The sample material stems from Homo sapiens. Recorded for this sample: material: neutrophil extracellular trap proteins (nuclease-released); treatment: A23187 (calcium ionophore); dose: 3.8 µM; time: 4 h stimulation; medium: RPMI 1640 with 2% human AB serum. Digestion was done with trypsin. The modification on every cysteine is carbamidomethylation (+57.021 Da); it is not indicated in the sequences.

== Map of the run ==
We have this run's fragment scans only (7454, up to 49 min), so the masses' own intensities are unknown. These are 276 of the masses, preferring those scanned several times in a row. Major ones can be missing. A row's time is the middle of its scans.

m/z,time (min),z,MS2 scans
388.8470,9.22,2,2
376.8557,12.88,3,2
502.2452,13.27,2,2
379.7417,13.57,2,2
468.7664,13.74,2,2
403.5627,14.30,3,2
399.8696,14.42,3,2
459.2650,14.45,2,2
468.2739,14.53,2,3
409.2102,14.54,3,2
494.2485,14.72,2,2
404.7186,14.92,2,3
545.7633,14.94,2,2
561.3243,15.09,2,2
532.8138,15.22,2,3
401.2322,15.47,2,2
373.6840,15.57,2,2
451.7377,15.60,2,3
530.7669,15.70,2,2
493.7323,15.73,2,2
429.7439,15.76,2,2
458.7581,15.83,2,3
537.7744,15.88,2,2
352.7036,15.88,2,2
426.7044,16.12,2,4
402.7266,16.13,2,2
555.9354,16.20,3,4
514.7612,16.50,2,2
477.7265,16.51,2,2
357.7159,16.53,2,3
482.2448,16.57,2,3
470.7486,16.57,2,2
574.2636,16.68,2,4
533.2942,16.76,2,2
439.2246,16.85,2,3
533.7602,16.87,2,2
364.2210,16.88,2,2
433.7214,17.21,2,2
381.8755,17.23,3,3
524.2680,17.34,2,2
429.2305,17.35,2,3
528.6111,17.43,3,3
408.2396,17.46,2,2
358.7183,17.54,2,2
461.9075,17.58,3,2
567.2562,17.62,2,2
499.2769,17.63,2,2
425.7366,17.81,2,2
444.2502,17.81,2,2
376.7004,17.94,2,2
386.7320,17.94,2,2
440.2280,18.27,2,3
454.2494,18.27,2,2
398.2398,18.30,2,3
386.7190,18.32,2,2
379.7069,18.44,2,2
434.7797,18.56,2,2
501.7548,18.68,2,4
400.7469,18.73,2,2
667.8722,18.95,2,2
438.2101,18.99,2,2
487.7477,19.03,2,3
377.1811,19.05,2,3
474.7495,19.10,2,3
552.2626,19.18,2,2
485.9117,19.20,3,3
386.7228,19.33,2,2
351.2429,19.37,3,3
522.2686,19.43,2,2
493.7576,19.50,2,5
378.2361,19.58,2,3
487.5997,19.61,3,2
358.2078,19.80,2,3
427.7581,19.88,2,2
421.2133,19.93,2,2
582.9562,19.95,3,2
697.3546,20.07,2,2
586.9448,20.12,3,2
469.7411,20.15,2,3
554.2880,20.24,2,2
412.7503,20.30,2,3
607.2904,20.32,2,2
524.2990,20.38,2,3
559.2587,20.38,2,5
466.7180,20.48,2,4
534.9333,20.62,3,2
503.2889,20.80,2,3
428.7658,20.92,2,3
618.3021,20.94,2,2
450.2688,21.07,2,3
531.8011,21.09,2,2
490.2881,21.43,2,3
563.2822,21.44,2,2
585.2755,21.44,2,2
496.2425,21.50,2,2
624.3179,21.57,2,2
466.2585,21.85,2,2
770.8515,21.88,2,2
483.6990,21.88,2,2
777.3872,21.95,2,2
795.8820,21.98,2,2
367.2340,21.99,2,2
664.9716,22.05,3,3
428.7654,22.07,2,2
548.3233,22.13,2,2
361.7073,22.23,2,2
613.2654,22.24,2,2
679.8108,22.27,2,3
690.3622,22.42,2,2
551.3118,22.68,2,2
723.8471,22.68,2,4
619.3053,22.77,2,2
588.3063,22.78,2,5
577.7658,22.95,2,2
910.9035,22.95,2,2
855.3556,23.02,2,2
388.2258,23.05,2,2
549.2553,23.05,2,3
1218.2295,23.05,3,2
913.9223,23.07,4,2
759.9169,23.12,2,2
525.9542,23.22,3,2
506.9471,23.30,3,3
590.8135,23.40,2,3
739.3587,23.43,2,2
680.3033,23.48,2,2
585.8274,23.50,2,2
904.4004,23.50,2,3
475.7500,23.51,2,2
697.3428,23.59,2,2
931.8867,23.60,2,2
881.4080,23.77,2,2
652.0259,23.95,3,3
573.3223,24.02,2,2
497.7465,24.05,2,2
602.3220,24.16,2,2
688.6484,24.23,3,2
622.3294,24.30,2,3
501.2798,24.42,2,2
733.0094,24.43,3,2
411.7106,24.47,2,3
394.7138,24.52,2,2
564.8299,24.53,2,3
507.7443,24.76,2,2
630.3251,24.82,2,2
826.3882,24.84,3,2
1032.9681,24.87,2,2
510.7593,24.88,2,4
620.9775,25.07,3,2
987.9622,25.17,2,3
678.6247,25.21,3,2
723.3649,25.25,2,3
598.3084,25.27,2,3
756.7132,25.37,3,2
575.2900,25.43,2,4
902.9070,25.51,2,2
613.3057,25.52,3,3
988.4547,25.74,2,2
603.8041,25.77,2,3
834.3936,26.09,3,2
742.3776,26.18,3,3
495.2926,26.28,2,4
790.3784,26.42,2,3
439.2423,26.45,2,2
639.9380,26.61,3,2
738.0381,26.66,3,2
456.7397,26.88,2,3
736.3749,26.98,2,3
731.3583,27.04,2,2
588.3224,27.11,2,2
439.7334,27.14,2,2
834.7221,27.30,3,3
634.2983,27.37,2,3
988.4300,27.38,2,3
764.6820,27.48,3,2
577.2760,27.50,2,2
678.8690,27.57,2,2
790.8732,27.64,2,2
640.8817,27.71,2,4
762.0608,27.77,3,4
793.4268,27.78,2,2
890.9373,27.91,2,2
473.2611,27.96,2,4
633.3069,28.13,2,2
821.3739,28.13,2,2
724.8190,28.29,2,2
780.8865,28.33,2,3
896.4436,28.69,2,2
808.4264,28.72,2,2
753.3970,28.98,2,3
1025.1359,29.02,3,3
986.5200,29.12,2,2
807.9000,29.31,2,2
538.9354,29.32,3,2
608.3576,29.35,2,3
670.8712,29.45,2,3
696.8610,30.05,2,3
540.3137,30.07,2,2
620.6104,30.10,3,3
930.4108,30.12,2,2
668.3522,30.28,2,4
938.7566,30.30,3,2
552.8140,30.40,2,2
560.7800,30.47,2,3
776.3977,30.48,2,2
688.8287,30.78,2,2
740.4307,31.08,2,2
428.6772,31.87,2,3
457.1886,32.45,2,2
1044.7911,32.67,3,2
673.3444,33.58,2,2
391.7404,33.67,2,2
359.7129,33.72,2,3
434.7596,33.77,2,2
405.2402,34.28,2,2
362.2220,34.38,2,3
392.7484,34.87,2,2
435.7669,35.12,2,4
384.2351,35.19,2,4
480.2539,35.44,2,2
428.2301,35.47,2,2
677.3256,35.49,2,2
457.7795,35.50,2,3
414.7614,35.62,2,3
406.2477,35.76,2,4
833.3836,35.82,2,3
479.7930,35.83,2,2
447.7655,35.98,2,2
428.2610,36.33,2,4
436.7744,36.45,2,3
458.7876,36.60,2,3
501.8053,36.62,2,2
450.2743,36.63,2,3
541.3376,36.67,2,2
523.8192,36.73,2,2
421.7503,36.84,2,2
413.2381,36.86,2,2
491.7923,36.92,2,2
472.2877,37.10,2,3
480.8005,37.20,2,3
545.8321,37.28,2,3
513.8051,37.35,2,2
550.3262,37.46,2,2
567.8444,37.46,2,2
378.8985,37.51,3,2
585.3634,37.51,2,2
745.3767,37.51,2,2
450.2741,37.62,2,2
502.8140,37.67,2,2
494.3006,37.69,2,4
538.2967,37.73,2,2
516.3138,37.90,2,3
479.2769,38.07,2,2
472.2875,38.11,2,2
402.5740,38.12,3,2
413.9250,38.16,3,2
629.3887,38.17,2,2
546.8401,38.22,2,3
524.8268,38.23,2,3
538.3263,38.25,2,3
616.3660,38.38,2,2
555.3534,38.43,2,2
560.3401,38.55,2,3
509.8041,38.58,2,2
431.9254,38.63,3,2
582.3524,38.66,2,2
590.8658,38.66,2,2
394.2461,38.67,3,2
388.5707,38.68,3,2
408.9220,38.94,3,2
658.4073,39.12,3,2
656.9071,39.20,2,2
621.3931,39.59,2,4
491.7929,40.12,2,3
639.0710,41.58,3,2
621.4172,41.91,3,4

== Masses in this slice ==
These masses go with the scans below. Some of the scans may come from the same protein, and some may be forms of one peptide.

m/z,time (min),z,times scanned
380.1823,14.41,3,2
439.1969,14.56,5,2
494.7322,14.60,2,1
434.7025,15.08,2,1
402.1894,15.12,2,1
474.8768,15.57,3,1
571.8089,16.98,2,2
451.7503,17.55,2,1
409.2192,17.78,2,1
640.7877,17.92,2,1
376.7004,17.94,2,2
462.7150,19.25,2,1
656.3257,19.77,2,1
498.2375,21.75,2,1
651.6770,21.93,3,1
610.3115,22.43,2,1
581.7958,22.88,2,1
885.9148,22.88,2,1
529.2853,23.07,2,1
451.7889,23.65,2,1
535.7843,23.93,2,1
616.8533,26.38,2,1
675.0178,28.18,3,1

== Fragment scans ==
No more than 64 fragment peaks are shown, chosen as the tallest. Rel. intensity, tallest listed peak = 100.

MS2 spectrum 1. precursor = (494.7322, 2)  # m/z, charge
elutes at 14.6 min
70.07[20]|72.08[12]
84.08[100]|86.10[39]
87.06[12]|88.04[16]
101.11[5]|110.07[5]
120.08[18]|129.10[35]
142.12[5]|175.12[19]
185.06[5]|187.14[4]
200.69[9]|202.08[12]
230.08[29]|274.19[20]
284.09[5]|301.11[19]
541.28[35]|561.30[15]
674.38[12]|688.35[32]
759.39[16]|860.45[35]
What it could be: {"NDAFGTAHR": "99%"}
From: Phosphoglycerate kinase 1 (PGK1, P00558) (or a close relative)
Peak assignments:
70.07[20] = n/a|72.08[12] = n/a
84.08[100] = n/a|86.10[39] = n/a
87.06[12] = a1|88.04[16] = imm. D
101.11[5] = n/a|110.07[5] = imm. H
120.08[18] = imm. F|129.10[35] = n/a
142.12[5] = n/a|175.12[19] = y1
185.06[5] = n/a|187.14[4] = n/a
200.69[9] = n/a|202.08[12] = a2
230.08[29] = b2|274.19[20] = n/a
284.09[5] = b3-NH3|301.11[19] = b3
541.28[35] = y5|561.30[15] = n/a
674.38[12] = n/a|688.35[32] = y6
759.39[16] = y7|860.45[35] = n/a

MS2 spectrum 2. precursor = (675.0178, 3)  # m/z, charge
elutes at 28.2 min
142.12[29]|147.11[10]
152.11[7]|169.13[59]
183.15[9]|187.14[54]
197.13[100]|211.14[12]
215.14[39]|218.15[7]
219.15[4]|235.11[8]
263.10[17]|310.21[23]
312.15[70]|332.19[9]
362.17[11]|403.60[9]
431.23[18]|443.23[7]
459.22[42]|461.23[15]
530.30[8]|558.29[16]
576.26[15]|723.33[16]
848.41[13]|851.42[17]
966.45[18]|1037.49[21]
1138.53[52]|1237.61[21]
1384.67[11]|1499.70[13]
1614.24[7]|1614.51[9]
What it could be: {"ITLPVDFVTADKFDENAK": "99%"}
From: Phosphoglycerate kinase 1 (PGK1, P00558)
Peak assignments:
142.12[29] = n/a|147.11[10] = y1
152.11[7] = n/a|169.13[59] = n/a
183.15[9] = int LP-CO|187.14[54] = a2
197.13[100] = b2-H2O|211.14[12] = int LP
215.14[39] = b2|218.15[7] = y2
219.15[4] = n/a|235.11[8] = int DF-CO
263.10[17] = int DF|310.21[23] = b3-H2O
312.15[70] = int PVD|332.19[9] = y3
362.17[11] = y6(2+)|403.60[9] = n/a
431.23[18] = n/a|443.23[7] = y4-H2O
459.22[42] = int PVDF|461.23[15] = y4
530.30[8] = n/a|558.29[16] = int PVDFV
576.26[15] = y5|723.33[16] = y6
848.41[13] = y15(2+)|851.42[17] = y7
966.45[18] = y8|1037.49[21] = y9
1138.53[52] = y10|1237.61[21] = y11
1384.67[11] = y12|1499.70[13] = y13
1614.24[7] = n/a|1614.51[9] = n/a

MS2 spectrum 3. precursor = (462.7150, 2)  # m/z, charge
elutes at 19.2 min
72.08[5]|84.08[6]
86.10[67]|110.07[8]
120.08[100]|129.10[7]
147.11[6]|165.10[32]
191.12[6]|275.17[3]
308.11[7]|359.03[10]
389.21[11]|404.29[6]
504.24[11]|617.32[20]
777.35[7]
What it could be: {"FCLDNGAK": "99%"}
From: Phosphoglycerate kinase 1 (PGK1, P00558)
Peak assignments:
72.08[5] = n/a|84.08[6] = imm. K-NH3
86.10[67] = imm. L/I|110.07[8] = n/a
120.08[100] = imm. F|129.10[7] = y1-H2O
147.11[6] = y1|165.10[32] = n/a
191.12[6] = n/a|275.17[3] = y3
308.11[7] = b2|359.03[10] = n/a
389.21[11] = y4|404.29[6] = n/a
504.24[11] = y5|617.32[20] = y6
777.35[7] = y7

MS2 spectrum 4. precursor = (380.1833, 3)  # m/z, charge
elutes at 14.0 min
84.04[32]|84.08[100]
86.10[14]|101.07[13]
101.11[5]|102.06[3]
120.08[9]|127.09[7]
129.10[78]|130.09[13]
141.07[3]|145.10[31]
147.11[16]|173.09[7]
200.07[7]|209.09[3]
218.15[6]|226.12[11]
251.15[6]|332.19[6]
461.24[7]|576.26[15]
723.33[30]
Against scan 2, this peptide measures about 884.50 Da lighter. Shared peaks include that scan's y1, y2, y3, y4, y5 and y6.
What it could be: {"TADKFDENAK": "99%"}
From: Phosphoglycerate kinase 1 (PGK1, P00558)
Peak assignments:
84.04[32] = imm. E-H2O|84.08[100] = imm. K-NH3
86.10[14] = n/a|101.07[13] = n/a
101.11[5] = imm. K|102.06[3] = imm. E
120.08[9] = imm. F|127.09[7] = n/a
129.10[78] = y1-H2O|130.09[13] = y1-NH3
141.07[3] = n/a|145.10[31] = a2
147.11[16] = y1|173.09[7] = b2
200.07[7] = n/a|209.09[3] = n/a
218.15[6] = y2|226.12[11] = n/a
251.15[6] = n/a|332.19[6] = y3
461.24[7] = y4|576.26[15] = y5
723.33[30] = y6

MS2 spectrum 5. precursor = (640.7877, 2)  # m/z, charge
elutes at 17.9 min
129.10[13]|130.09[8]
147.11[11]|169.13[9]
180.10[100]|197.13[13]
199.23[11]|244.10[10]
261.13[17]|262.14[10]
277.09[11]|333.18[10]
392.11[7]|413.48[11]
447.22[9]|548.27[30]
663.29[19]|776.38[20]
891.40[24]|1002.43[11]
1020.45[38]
What it could be: {"IM(ox)EDLDTNADK": "99%"}
From: Protein S100-A9 (S100A9, P06702)
Peak assignments:
129.10[13] = y1-H2O|130.09[8] = y1-NH3
147.11[11] = y1|169.13[9] = n/a
180.10[100] = n/a|197.13[13] = b2-CH4SO
199.23[11] = n/a|244.10[10] = n/a
261.13[17] = b2|262.14[10] = y2
277.09[11] = int M(ox)E|333.18[10] = y3
392.11[7] = int M(ox)ED|413.48[11] = n/a
447.22[9] = y4|548.27[30] = y5
663.29[19] = y6|776.38[20] = y7
891.40[24] = y8|1002.43[11] = y9-H2O
1020.45[38] = y9

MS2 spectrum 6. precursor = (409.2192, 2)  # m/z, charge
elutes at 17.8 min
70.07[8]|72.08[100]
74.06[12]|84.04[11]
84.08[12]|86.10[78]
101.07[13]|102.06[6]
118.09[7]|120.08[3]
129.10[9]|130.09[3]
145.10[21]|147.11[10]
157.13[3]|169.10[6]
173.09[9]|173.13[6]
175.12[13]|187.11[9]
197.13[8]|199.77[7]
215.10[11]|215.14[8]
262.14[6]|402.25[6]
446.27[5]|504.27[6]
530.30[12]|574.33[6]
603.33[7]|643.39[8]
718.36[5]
What it could be: {"VDVIEDK": "90%"}
From: L-lactate dehydrogenase A chain (LDHA, P00338) (or a close relative)
Peak assignments:
70.07[8] = n/a|72.08[100] = imm. V
74.06[12] = n/a|84.04[11] = imm. E-H2O
84.08[12] = imm. K-NH3|86.10[78] = imm. L/I
101.07[13] = n/a|102.06[6] = imm. E
118.09[7] = n/a|120.08[3] = n/a
129.10[9] = y1-H2O|130.09[3] = y1-NH3
145.10[21] = n/a|147.11[10] = y1
157.13[3] = n/a|169.10[6] = n/a
173.09[9] = n/a|173.13[6] = n/a
175.12[13] = n/a|187.11[9] = a2
197.13[8] = n/a|199.77[7] = n/a
215.10[11] = b2|215.14[8] = n/a
262.14[6] = y2|402.25[6] = n/a
446.27[5] = n/a|504.27[6] = y4
530.30[12] = n/a|574.33[6] = n/a
603.33[7] = y5|643.39[8] = n/a
718.36[5] = y6

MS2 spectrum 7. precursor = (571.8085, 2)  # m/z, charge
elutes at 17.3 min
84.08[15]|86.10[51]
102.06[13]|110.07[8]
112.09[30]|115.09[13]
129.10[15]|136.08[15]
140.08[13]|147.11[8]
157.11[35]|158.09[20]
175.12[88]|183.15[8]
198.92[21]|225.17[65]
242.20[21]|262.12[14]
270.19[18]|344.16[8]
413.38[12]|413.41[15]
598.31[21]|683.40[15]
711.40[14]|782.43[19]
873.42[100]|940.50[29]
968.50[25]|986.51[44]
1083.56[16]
What it could be: {"RIPACIAGER": "99%"}
From: Neutrophil defensin 3 (DEFA3, P59666) (or a close relative)
Peak assignments:
84.08[15] = n/a|86.10[51] = imm. L/I
102.06[13] = imm. E|110.07[8] = n/a
112.09[30] = imm. R-NH3|115.09[13] = n/a
129.10[15] = n/a|136.08[15] = n/a
140.08[13] = n/a|147.11[8] = n/a
157.11[35] = y1-H2O|158.09[20] = y1-NH3
175.12[88] = y1|183.15[8] = n/a
198.92[21] = n/a|225.17[65] = n/a
242.20[21] = a2|262.12[14] = n/a
270.19[18] = b2|344.16[8] = y3-NH3
413.38[12] = n/a|413.41[15] = n/a
598.31[21] = b5|683.40[15] = a6
711.40[14] = b6|782.43[19] = b7
873.42[100] = y8|940.50[29] = a9
968.50[25] = b9|986.51[44] = y9
1083.56[16] = n/a

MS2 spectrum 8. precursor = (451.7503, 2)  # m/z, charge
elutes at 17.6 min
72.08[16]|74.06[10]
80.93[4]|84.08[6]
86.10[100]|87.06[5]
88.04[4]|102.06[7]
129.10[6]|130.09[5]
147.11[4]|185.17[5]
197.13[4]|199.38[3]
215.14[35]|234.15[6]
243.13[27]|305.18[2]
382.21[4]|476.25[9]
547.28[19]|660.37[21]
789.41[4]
What it could be: {"LELAGNASK": "99%"}
From: Histone H2A.Z (H2AZ1, P0C0S5) (or a close relative)
Peak assignments:
72.08[16] = n/a|74.06[10] = n/a
80.93[4] = n/a|84.08[6] = imm. K-NH3
86.10[100] = imm. L/I|87.06[5] = imm. N
88.04[4] = n/a|102.06[7] = imm. E
129.10[6] = y1-H2O|130.09[5] = y1-NH3
147.11[4] = y1|185.17[5] = n/a
197.13[4] = n/a|199.38[3] = n/a
215.14[35] = a2|234.15[6] = y2
243.13[27] = b2|305.18[2] = y3
382.21[4] = n/a|476.25[9] = y5
547.28[19] = y6|660.37[21] = y7
789.41[4] = y8

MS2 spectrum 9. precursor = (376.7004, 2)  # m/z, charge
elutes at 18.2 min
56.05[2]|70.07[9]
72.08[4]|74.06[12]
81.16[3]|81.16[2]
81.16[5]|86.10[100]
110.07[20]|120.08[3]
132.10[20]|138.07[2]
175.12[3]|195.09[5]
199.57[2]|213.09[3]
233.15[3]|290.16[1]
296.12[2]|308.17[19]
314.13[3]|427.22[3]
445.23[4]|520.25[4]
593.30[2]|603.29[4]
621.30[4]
What it could be: {"LGHPDTL": "80%"}
From: Protein S100-A9 (S100A9, P06702), if the peptide is right
Peak assignments:
56.05[2] = n/a|70.07[9] = imm. P
72.08[4] = n/a|74.06[12] = imm. T
81.16[3] = n/a|81.16[2] = n/a
81.16[5] = n/a|86.10[100] = imm. L/I
110.07[20] = imm. H|120.08[3] = n/a
132.10[20] = y1|138.07[2] = n/a
175.12[3] = n/a|195.09[5] = int GH
199.57[2] = n/a|213.09[3] = int PD
233.15[3] = y2|290.16[1] = b3-H2O
296.12[2] = int PDT-H2O|308.17[19] = b3
314.13[3] = int PDT|427.22[3] = y4-H2O
445.23[4] = y4|520.25[4] = b5
593.30[2] = a6|603.29[4] = b6-H2O
621.30[4] = b6

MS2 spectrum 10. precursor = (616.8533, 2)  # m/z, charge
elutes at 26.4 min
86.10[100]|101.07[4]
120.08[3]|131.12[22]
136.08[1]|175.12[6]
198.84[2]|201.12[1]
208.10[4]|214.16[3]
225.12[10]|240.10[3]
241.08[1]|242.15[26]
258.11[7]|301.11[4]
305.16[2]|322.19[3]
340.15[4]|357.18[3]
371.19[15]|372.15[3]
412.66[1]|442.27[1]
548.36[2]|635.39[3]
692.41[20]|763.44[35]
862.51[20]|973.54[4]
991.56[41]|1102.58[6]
What it could be: {"IQEVAGSLIFR": "99%"}
From: Resistin (RETN, Q9HD89)
Peak assignments:
86.10[100] = imm. L/I|101.07[4] = imm. Q
120.08[3] = imm. F|131.12[22] = n/a
136.08[1] = n/a|175.12[6] = y1
198.84[2] = n/a|201.12[1] = int SL
208.10[4] = n/a|214.16[3] = a2
225.12[10] = b2-NH3|240.10[3] = int QE-H2O
241.08[1] = n/a|242.15[26] = b2
258.11[7] = int QE|301.11[4] = n/a
305.16[2] = y2-NH3|322.19[3] = y2
340.15[4] = n/a|357.18[3] = int QEV
371.19[15] = b3|372.15[3] = n/a
412.66[1] = n/a|442.27[1] = n/a
548.36[2] = y4|635.39[3] = y5
692.41[20] = y6|763.44[35] = y7
862.51[20] = y8|973.54[4] = y9-H2O
991.56[41] = y9|1102.58[6] = y10-NH3

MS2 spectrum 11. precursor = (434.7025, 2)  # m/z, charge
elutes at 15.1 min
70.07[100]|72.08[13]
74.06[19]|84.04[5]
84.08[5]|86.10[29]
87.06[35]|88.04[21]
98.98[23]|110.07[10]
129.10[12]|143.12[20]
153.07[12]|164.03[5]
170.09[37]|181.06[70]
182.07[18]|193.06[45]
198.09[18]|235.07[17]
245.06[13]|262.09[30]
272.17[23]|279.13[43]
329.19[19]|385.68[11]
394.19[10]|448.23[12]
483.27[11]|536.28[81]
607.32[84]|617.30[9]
What it could be: {"NM(ox)ATRPY": "95%"}
From: Ceruloplasmin (CP, P00450)
Peak assignments:
70.07[100] = imm. P|72.08[13] = n/a
74.06[19] = imm. T|84.04[5] = n/a
84.08[5] = n/a|86.10[29] = n/a
87.06[35] = a1|88.04[21] = n/a
98.98[23] = n/a|110.07[10] = n/a
129.10[12] = n/a|143.12[20] = n/a
153.07[12] = n/a|164.03[5] = n/a
170.09[37] = n/a|181.06[70] = n/a
182.07[18] = n/a|193.06[45] = n/a
198.09[18] = b2-CH4SO|235.07[17] = n/a
245.06[13] = b2-NH3|262.09[30] = b2
272.17[23] = n/a|279.13[43] = y2
329.19[19] = int ATR|385.68[11] = n/a
394.19[10] = n/a|448.23[12] = n/a
483.27[11] = n/a|536.28[81] = y4
607.32[84] = y5|617.30[9] = n/a

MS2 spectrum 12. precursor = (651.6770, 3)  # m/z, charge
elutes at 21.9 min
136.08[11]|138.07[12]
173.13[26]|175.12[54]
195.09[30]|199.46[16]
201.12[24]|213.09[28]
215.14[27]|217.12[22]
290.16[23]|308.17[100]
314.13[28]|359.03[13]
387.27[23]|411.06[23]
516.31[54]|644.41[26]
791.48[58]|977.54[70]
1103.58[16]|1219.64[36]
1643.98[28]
What it could be: {"LGHPDTLNQGEFKELVR": "99%"}
From: Protein S100-A9 (S100A9, P06702)
Peak assignments:
136.08[11] = n/a|138.07[12] = n/a
173.13[26] = n/a|175.12[54] = y1
195.09[30] = int GH|199.46[16] = n/a
201.12[24] = n/a|213.09[28] = int PD
215.14[27] = int TL|217.12[22] = n/a
290.16[23] = b3-H2O|308.17[100] = b3
314.13[28] = int PDT|359.03[13] = n/a
387.27[23] = y3|411.06[23] = n/a
516.31[54] = y4|644.41[26] = y5
791.48[58] = y6|977.54[70] = y8
1103.58[16] = n/a|1219.64[36] = y10
1643.98[28] = n/a

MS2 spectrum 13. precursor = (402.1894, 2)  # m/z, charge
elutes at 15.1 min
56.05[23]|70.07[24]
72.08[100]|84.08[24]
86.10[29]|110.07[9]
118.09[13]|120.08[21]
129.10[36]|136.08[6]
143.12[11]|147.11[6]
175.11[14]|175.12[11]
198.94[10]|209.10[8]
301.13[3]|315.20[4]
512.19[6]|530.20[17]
What it could be: {"AHSSM(ox)VGV": "99%"}
From: Phosphoglycerate kinase 1 (PGK1, P00558) (or a close relative)
Peak assignments:
56.05[23] = n/a|70.07[24] = n/a
72.08[100] = imm. V|84.08[24] = n/a
86.10[29] = n/a|110.07[9] = imm. H
118.09[13] = y1|120.08[21] = n/a
129.10[36] = n/a|136.08[6] = n/a
143.12[11] = n/a|147.11[6] = n/a
175.11[14] = y2|175.12[11] = n/a
198.94[10] = n/a|209.10[8] = b2
301.13[3] = n/a|315.20[4] = n/a
512.19[6] = b5-H2O|530.20[17] = b5

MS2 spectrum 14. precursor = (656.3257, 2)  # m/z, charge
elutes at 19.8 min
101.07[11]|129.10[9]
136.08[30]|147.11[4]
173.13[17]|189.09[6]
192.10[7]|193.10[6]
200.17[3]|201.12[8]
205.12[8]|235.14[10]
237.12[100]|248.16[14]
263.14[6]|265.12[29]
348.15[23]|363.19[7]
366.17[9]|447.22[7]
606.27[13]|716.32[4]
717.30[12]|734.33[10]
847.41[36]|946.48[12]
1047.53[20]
What it could be: {"TYTVLQNEDTK": "99%"}
From: Ceruloplasmin (CP, P00450)
Peak assignments:
101.07[11] = imm. Q|129.10[9] = y1-H2O
136.08[30] = imm. Y|147.11[4] = y1
173.13[17] = int TV-CO|189.09[6] = n/a
192.10[7] = n/a|193.10[6] = n/a
200.17[3] = n/a|201.12[8] = int TV
205.12[8] = n/a|235.14[10] = n/a
237.12[100] = a2|248.16[14] = y2
263.14[6] = n/a|265.12[29] = b2
348.15[23] = b3-H2O|363.19[7] = y3
366.17[9] = b3|447.22[7] = b4-H2O
606.27[13] = y5|716.32[4] = y6-H2O
717.30[12] = y6-NH3|734.33[10] = y6
847.41[36] = y7|946.48[12] = y8
1047.53[20] = y9

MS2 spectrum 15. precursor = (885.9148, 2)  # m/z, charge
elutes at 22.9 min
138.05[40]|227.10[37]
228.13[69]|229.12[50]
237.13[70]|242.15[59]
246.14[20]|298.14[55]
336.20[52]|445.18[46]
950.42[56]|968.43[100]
What it could be: {"VHVSEEGTEPEAM(ox)LQV": "80%", "VHVSEEGTEP(ox)EAMLQV": "5%"}
Same sequence; the site is what is uncertain.
From: Gelsolin (GSN, P06396)
Peak assignments, assuming the first:
138.05[40] = n/a|227.10[37] = int EP
228.13[69] = y2-H2O|229.12[50] = y2-NH3
237.13[70] = b2|242.15[59] = int LQ
246.14[20] = y2|298.14[55] = int PEA
336.20[52] = b3|445.18[46] = int PEAM(ox)
950.42[56] = b9-H2O|968.43[100] = b9

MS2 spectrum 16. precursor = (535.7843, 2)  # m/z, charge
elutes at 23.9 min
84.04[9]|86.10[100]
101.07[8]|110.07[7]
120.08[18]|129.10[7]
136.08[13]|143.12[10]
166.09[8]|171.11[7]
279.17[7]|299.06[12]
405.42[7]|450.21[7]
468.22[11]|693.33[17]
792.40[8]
What it could be: {"ASHTAPQVLF": "85%"}
From: Actin-related protein 2/3 complex subunit 2 (ARPC2, O15144)
Peak assignments:
84.04[9] = imm. Q-NH3|86.10[100] = imm. L/I
101.07[8] = imm. Q|110.07[7] = imm. H
120.08[18] = imm. F|129.10[7] = n/a
136.08[13] = n/a|143.12[10] = n/a
166.09[8] = y1|171.11[7] = n/a
279.17[7] = y2|299.06[12] = n/a
405.42[7] = n/a|450.21[7] = b5-H2O
468.22[11] = b5|693.33[17] = b7
792.40[8] = b8

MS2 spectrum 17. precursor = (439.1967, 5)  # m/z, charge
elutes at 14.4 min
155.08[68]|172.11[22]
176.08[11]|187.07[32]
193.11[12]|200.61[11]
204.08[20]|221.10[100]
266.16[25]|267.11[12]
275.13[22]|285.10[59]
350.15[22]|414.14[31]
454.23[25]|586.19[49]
What it could be: {"M(ox)HEGDEGPGHHHKPGLGEGTP": "60%"}
From: Protein S100-A9 (S100A9, P06702), if the peptide is right
Peak assignments:
155.08[68] = n/a|172.11[22] = n/a
176.08[11] = n/a|187.07[32] = n/a
193.11[12] = n/a|200.61[11] = n/a
204.08[20] = n/a|221.10[100] = b2-CH4SO
266.16[25] = n/a|267.11[12] = n/a
275.13[22] = n/a|285.10[59] = b2
350.15[22] = b3-CH4SO|414.14[31] = b3
454.23[25] = int PGLGE|586.19[49] = b5

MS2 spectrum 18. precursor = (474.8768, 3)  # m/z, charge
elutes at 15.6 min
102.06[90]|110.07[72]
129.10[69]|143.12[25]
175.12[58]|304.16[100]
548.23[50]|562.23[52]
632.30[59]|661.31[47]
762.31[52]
What it could be: {"REM(ox)EAELEDER": "99%"}
From: Myosin-9 (MYH9, P35579)
Peak assignments:
102.06[90] = imm. E|110.07[72] = n/a
129.10[69] = n/a|143.12[25] = n/a
175.12[58] = y1|304.16[100] = y2
548.23[50] = y4|562.23[52] = b4
632.30[59] = n/a|661.31[47] = y5
762.31[52] = b6

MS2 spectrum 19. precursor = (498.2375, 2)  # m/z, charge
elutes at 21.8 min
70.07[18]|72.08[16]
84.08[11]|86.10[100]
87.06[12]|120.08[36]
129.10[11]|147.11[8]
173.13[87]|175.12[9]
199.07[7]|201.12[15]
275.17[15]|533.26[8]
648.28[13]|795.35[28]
What it could be: {"SLFDEEGAK": "99%"}
From: Phosphoglycerate kinase 1 (PGK1, P00558) (or a close relative)
Peak assignments:
70.07[18] = n/a|72.08[16] = n/a
84.08[11] = imm. K-NH3|86.10[100] = imm. L/I
87.06[12] = n/a|120.08[36] = imm. F
129.10[11] = y1-H2O|147.11[8] = y1
173.13[87] = a2|175.12[9] = n/a
199.07[7] = n/a|201.12[15] = b2
275.17[15] = y3|533.26[8] = y5
648.28[13] = y6|795.35[28] = y7

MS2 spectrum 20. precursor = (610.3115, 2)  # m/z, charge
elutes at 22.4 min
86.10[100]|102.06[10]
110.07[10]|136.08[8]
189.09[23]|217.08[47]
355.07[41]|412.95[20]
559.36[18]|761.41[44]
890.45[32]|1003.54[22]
What it could be: {"SEIESDSLALR": "90%"}
From: Hexokinase-3 (HK3, P52790)
Peak assignments:
86.10[100] = imm. L/I|102.06[10] = imm. E
110.07[10] = n/a|136.08[8] = n/a
189.09[23] = a2|217.08[47] = b2
355.07[41] = n/a|412.95[20] = n/a
559.36[18] = y5|761.41[44] = y7
890.45[32] = y8|1003.54[22] = y9

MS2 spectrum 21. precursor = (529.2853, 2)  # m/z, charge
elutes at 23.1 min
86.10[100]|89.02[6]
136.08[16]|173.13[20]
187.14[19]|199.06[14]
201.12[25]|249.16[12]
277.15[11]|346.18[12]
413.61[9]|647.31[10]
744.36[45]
What it could be: {"SLIPSVDGGGR": "90%"}
From: Hexokinase-3 (HK3, P52790)
Peak assignments:
86.10[100] = imm. L/I|89.02[6] = n/a
136.08[16] = n/a|173.13[20] = a2
187.14[19] = n/a|199.06[14] = n/a
201.12[25] = b2|249.16[12] = n/a
277.15[11] = n/a|346.18[12] = y4
413.61[9] = n/a|647.31[10] = y7
744.36[45] = y8

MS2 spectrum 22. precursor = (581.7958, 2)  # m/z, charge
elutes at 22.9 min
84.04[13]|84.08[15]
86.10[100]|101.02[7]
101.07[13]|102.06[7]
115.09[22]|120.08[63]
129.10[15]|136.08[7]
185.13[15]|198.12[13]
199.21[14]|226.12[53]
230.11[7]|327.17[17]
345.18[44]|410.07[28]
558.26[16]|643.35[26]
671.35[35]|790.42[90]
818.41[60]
What it could be: {"RDTANLFPQT": "90%"}
From: Ceruloplasmin (CP, P00450)
Peak assignments:
84.04[13] = imm. Q-NH3|84.08[15] = n/a
86.10[100] = imm. L/I|101.02[7] = n/a
101.07[13] = imm. Q|102.06[7] = y1-H2O
115.09[22] = n/a|120.08[63] = imm. F
129.10[15] = n/a|136.08[7] = n/a
185.13[15] = n/a|198.12[13] = int PQ-CO
199.21[14] = n/a|226.12[53] = int PQ
230.11[7] = y2-H2O|327.17[17] = y3-H2O
345.18[44] = y3|410.07[28] = n/a
558.26[16] = b5|643.35[26] = a6
671.35[35] = b6|790.42[90] = a7
818.41[60] = b7

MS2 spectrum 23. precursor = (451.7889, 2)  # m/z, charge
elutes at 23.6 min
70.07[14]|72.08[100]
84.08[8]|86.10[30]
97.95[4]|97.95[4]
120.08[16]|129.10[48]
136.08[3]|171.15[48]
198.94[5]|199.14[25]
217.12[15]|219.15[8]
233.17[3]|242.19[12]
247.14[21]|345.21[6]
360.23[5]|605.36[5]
What it could be: {"VVVFIKPT": "98%"}
From: Glutaredoxin-1 (GLRX, P35754)
Peak assignments:
70.07[14] = imm. P|72.08[100] = imm. V
84.08[8] = imm. K-NH3|86.10[30] = imm. L/I
97.95[4] = n/a|97.95[4] = n/a
120.08[16] = imm. F|129.10[48] = n/a
136.08[3] = n/a|171.15[48] = a2
198.94[5] = n/a|199.14[25] = b2
217.12[15] = y2|219.15[8] = int VF-CO
233.17[3] = n/a|242.19[12] = int IK
247.14[21] = int VF|345.21[6] = y3
360.23[5] = int VFI|605.36[5] = y5

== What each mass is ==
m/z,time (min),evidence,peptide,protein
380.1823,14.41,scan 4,TADKFDENAK,PGK1
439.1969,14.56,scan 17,M(ox)HEGDEGPGHHHKPGLGEGTP (uncertain),"S100A9, if the peptide is right"
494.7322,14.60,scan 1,NDAFGTAHR,PGK1 (or a close relative)
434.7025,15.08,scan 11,NM(ox)ATRPY,CP
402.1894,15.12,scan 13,AHSSM(ox)VGV,PGK1 (or a close relative)
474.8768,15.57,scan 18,REM(ox)EAELEDER,MYH9
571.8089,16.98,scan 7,RIPACIAGER,DEFA3 (or a close relative)
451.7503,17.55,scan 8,LELAGNASK,H2AZ1 (or a close relative)
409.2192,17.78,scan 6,VDVIEDK,LDHA (or a close relative)
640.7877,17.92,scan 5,IM(ox)EDLDTNADK,S100A9
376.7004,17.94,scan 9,LGHPDTL (uncertain),"S100A9, if the peptide is right"
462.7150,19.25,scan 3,FCLDNGAK,PGK1
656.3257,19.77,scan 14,TYTVLQNEDTK,CP
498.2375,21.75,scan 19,SLFDEEGAK,PGK1 (or a close relative)
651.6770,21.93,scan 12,LGHPDTLNQGEFKELVR,S100A9
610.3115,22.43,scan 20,SEIESDSLALR,HK3
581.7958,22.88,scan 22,RDTANLFPQT,CP
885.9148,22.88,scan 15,VHVSEEGTEPEAM(ox)LQV (site uncertain),GSN
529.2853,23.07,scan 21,SLIPSVDGGGR,HK3
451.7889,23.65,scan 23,VVVFIKPT,GLRX
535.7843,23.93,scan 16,ASHTAPQVLF,ARPC2
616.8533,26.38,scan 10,IQEVAGSLIFR,RETN
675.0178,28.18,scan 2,ITLPVDFVTADKFDENAK,PGK1

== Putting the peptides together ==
- Scans 1, 2, 3, 4, 13 and 19: 6 peptides of Phosphoglycerate kinase 1 (PGK1, P00558). These scans cover residues 49-56, 163-179, 256-264 and 280-297 of its 417 residues. 3 of the peptides could also come from a close relative.
- Scans 5 and 12: 2 peptides of Protein S100-A9 (S100A9, P06702). These scans cover residues 26-42 and 62-72 of its 114 residues. Scans 9 and 17 may belong here too.
- Scans 11, 14 and 22: 3 peptides of Ceruloplasmin (CP, P00450). These scans cover residues 672-681, 826-832 and 1053-1063 of its 1065 residues.
- Scans 20 and 21: 2 peptides of Hexokinase-3 (HK3, P52790). These scans cover residues 454-464 and 794-804 of its 923 residues.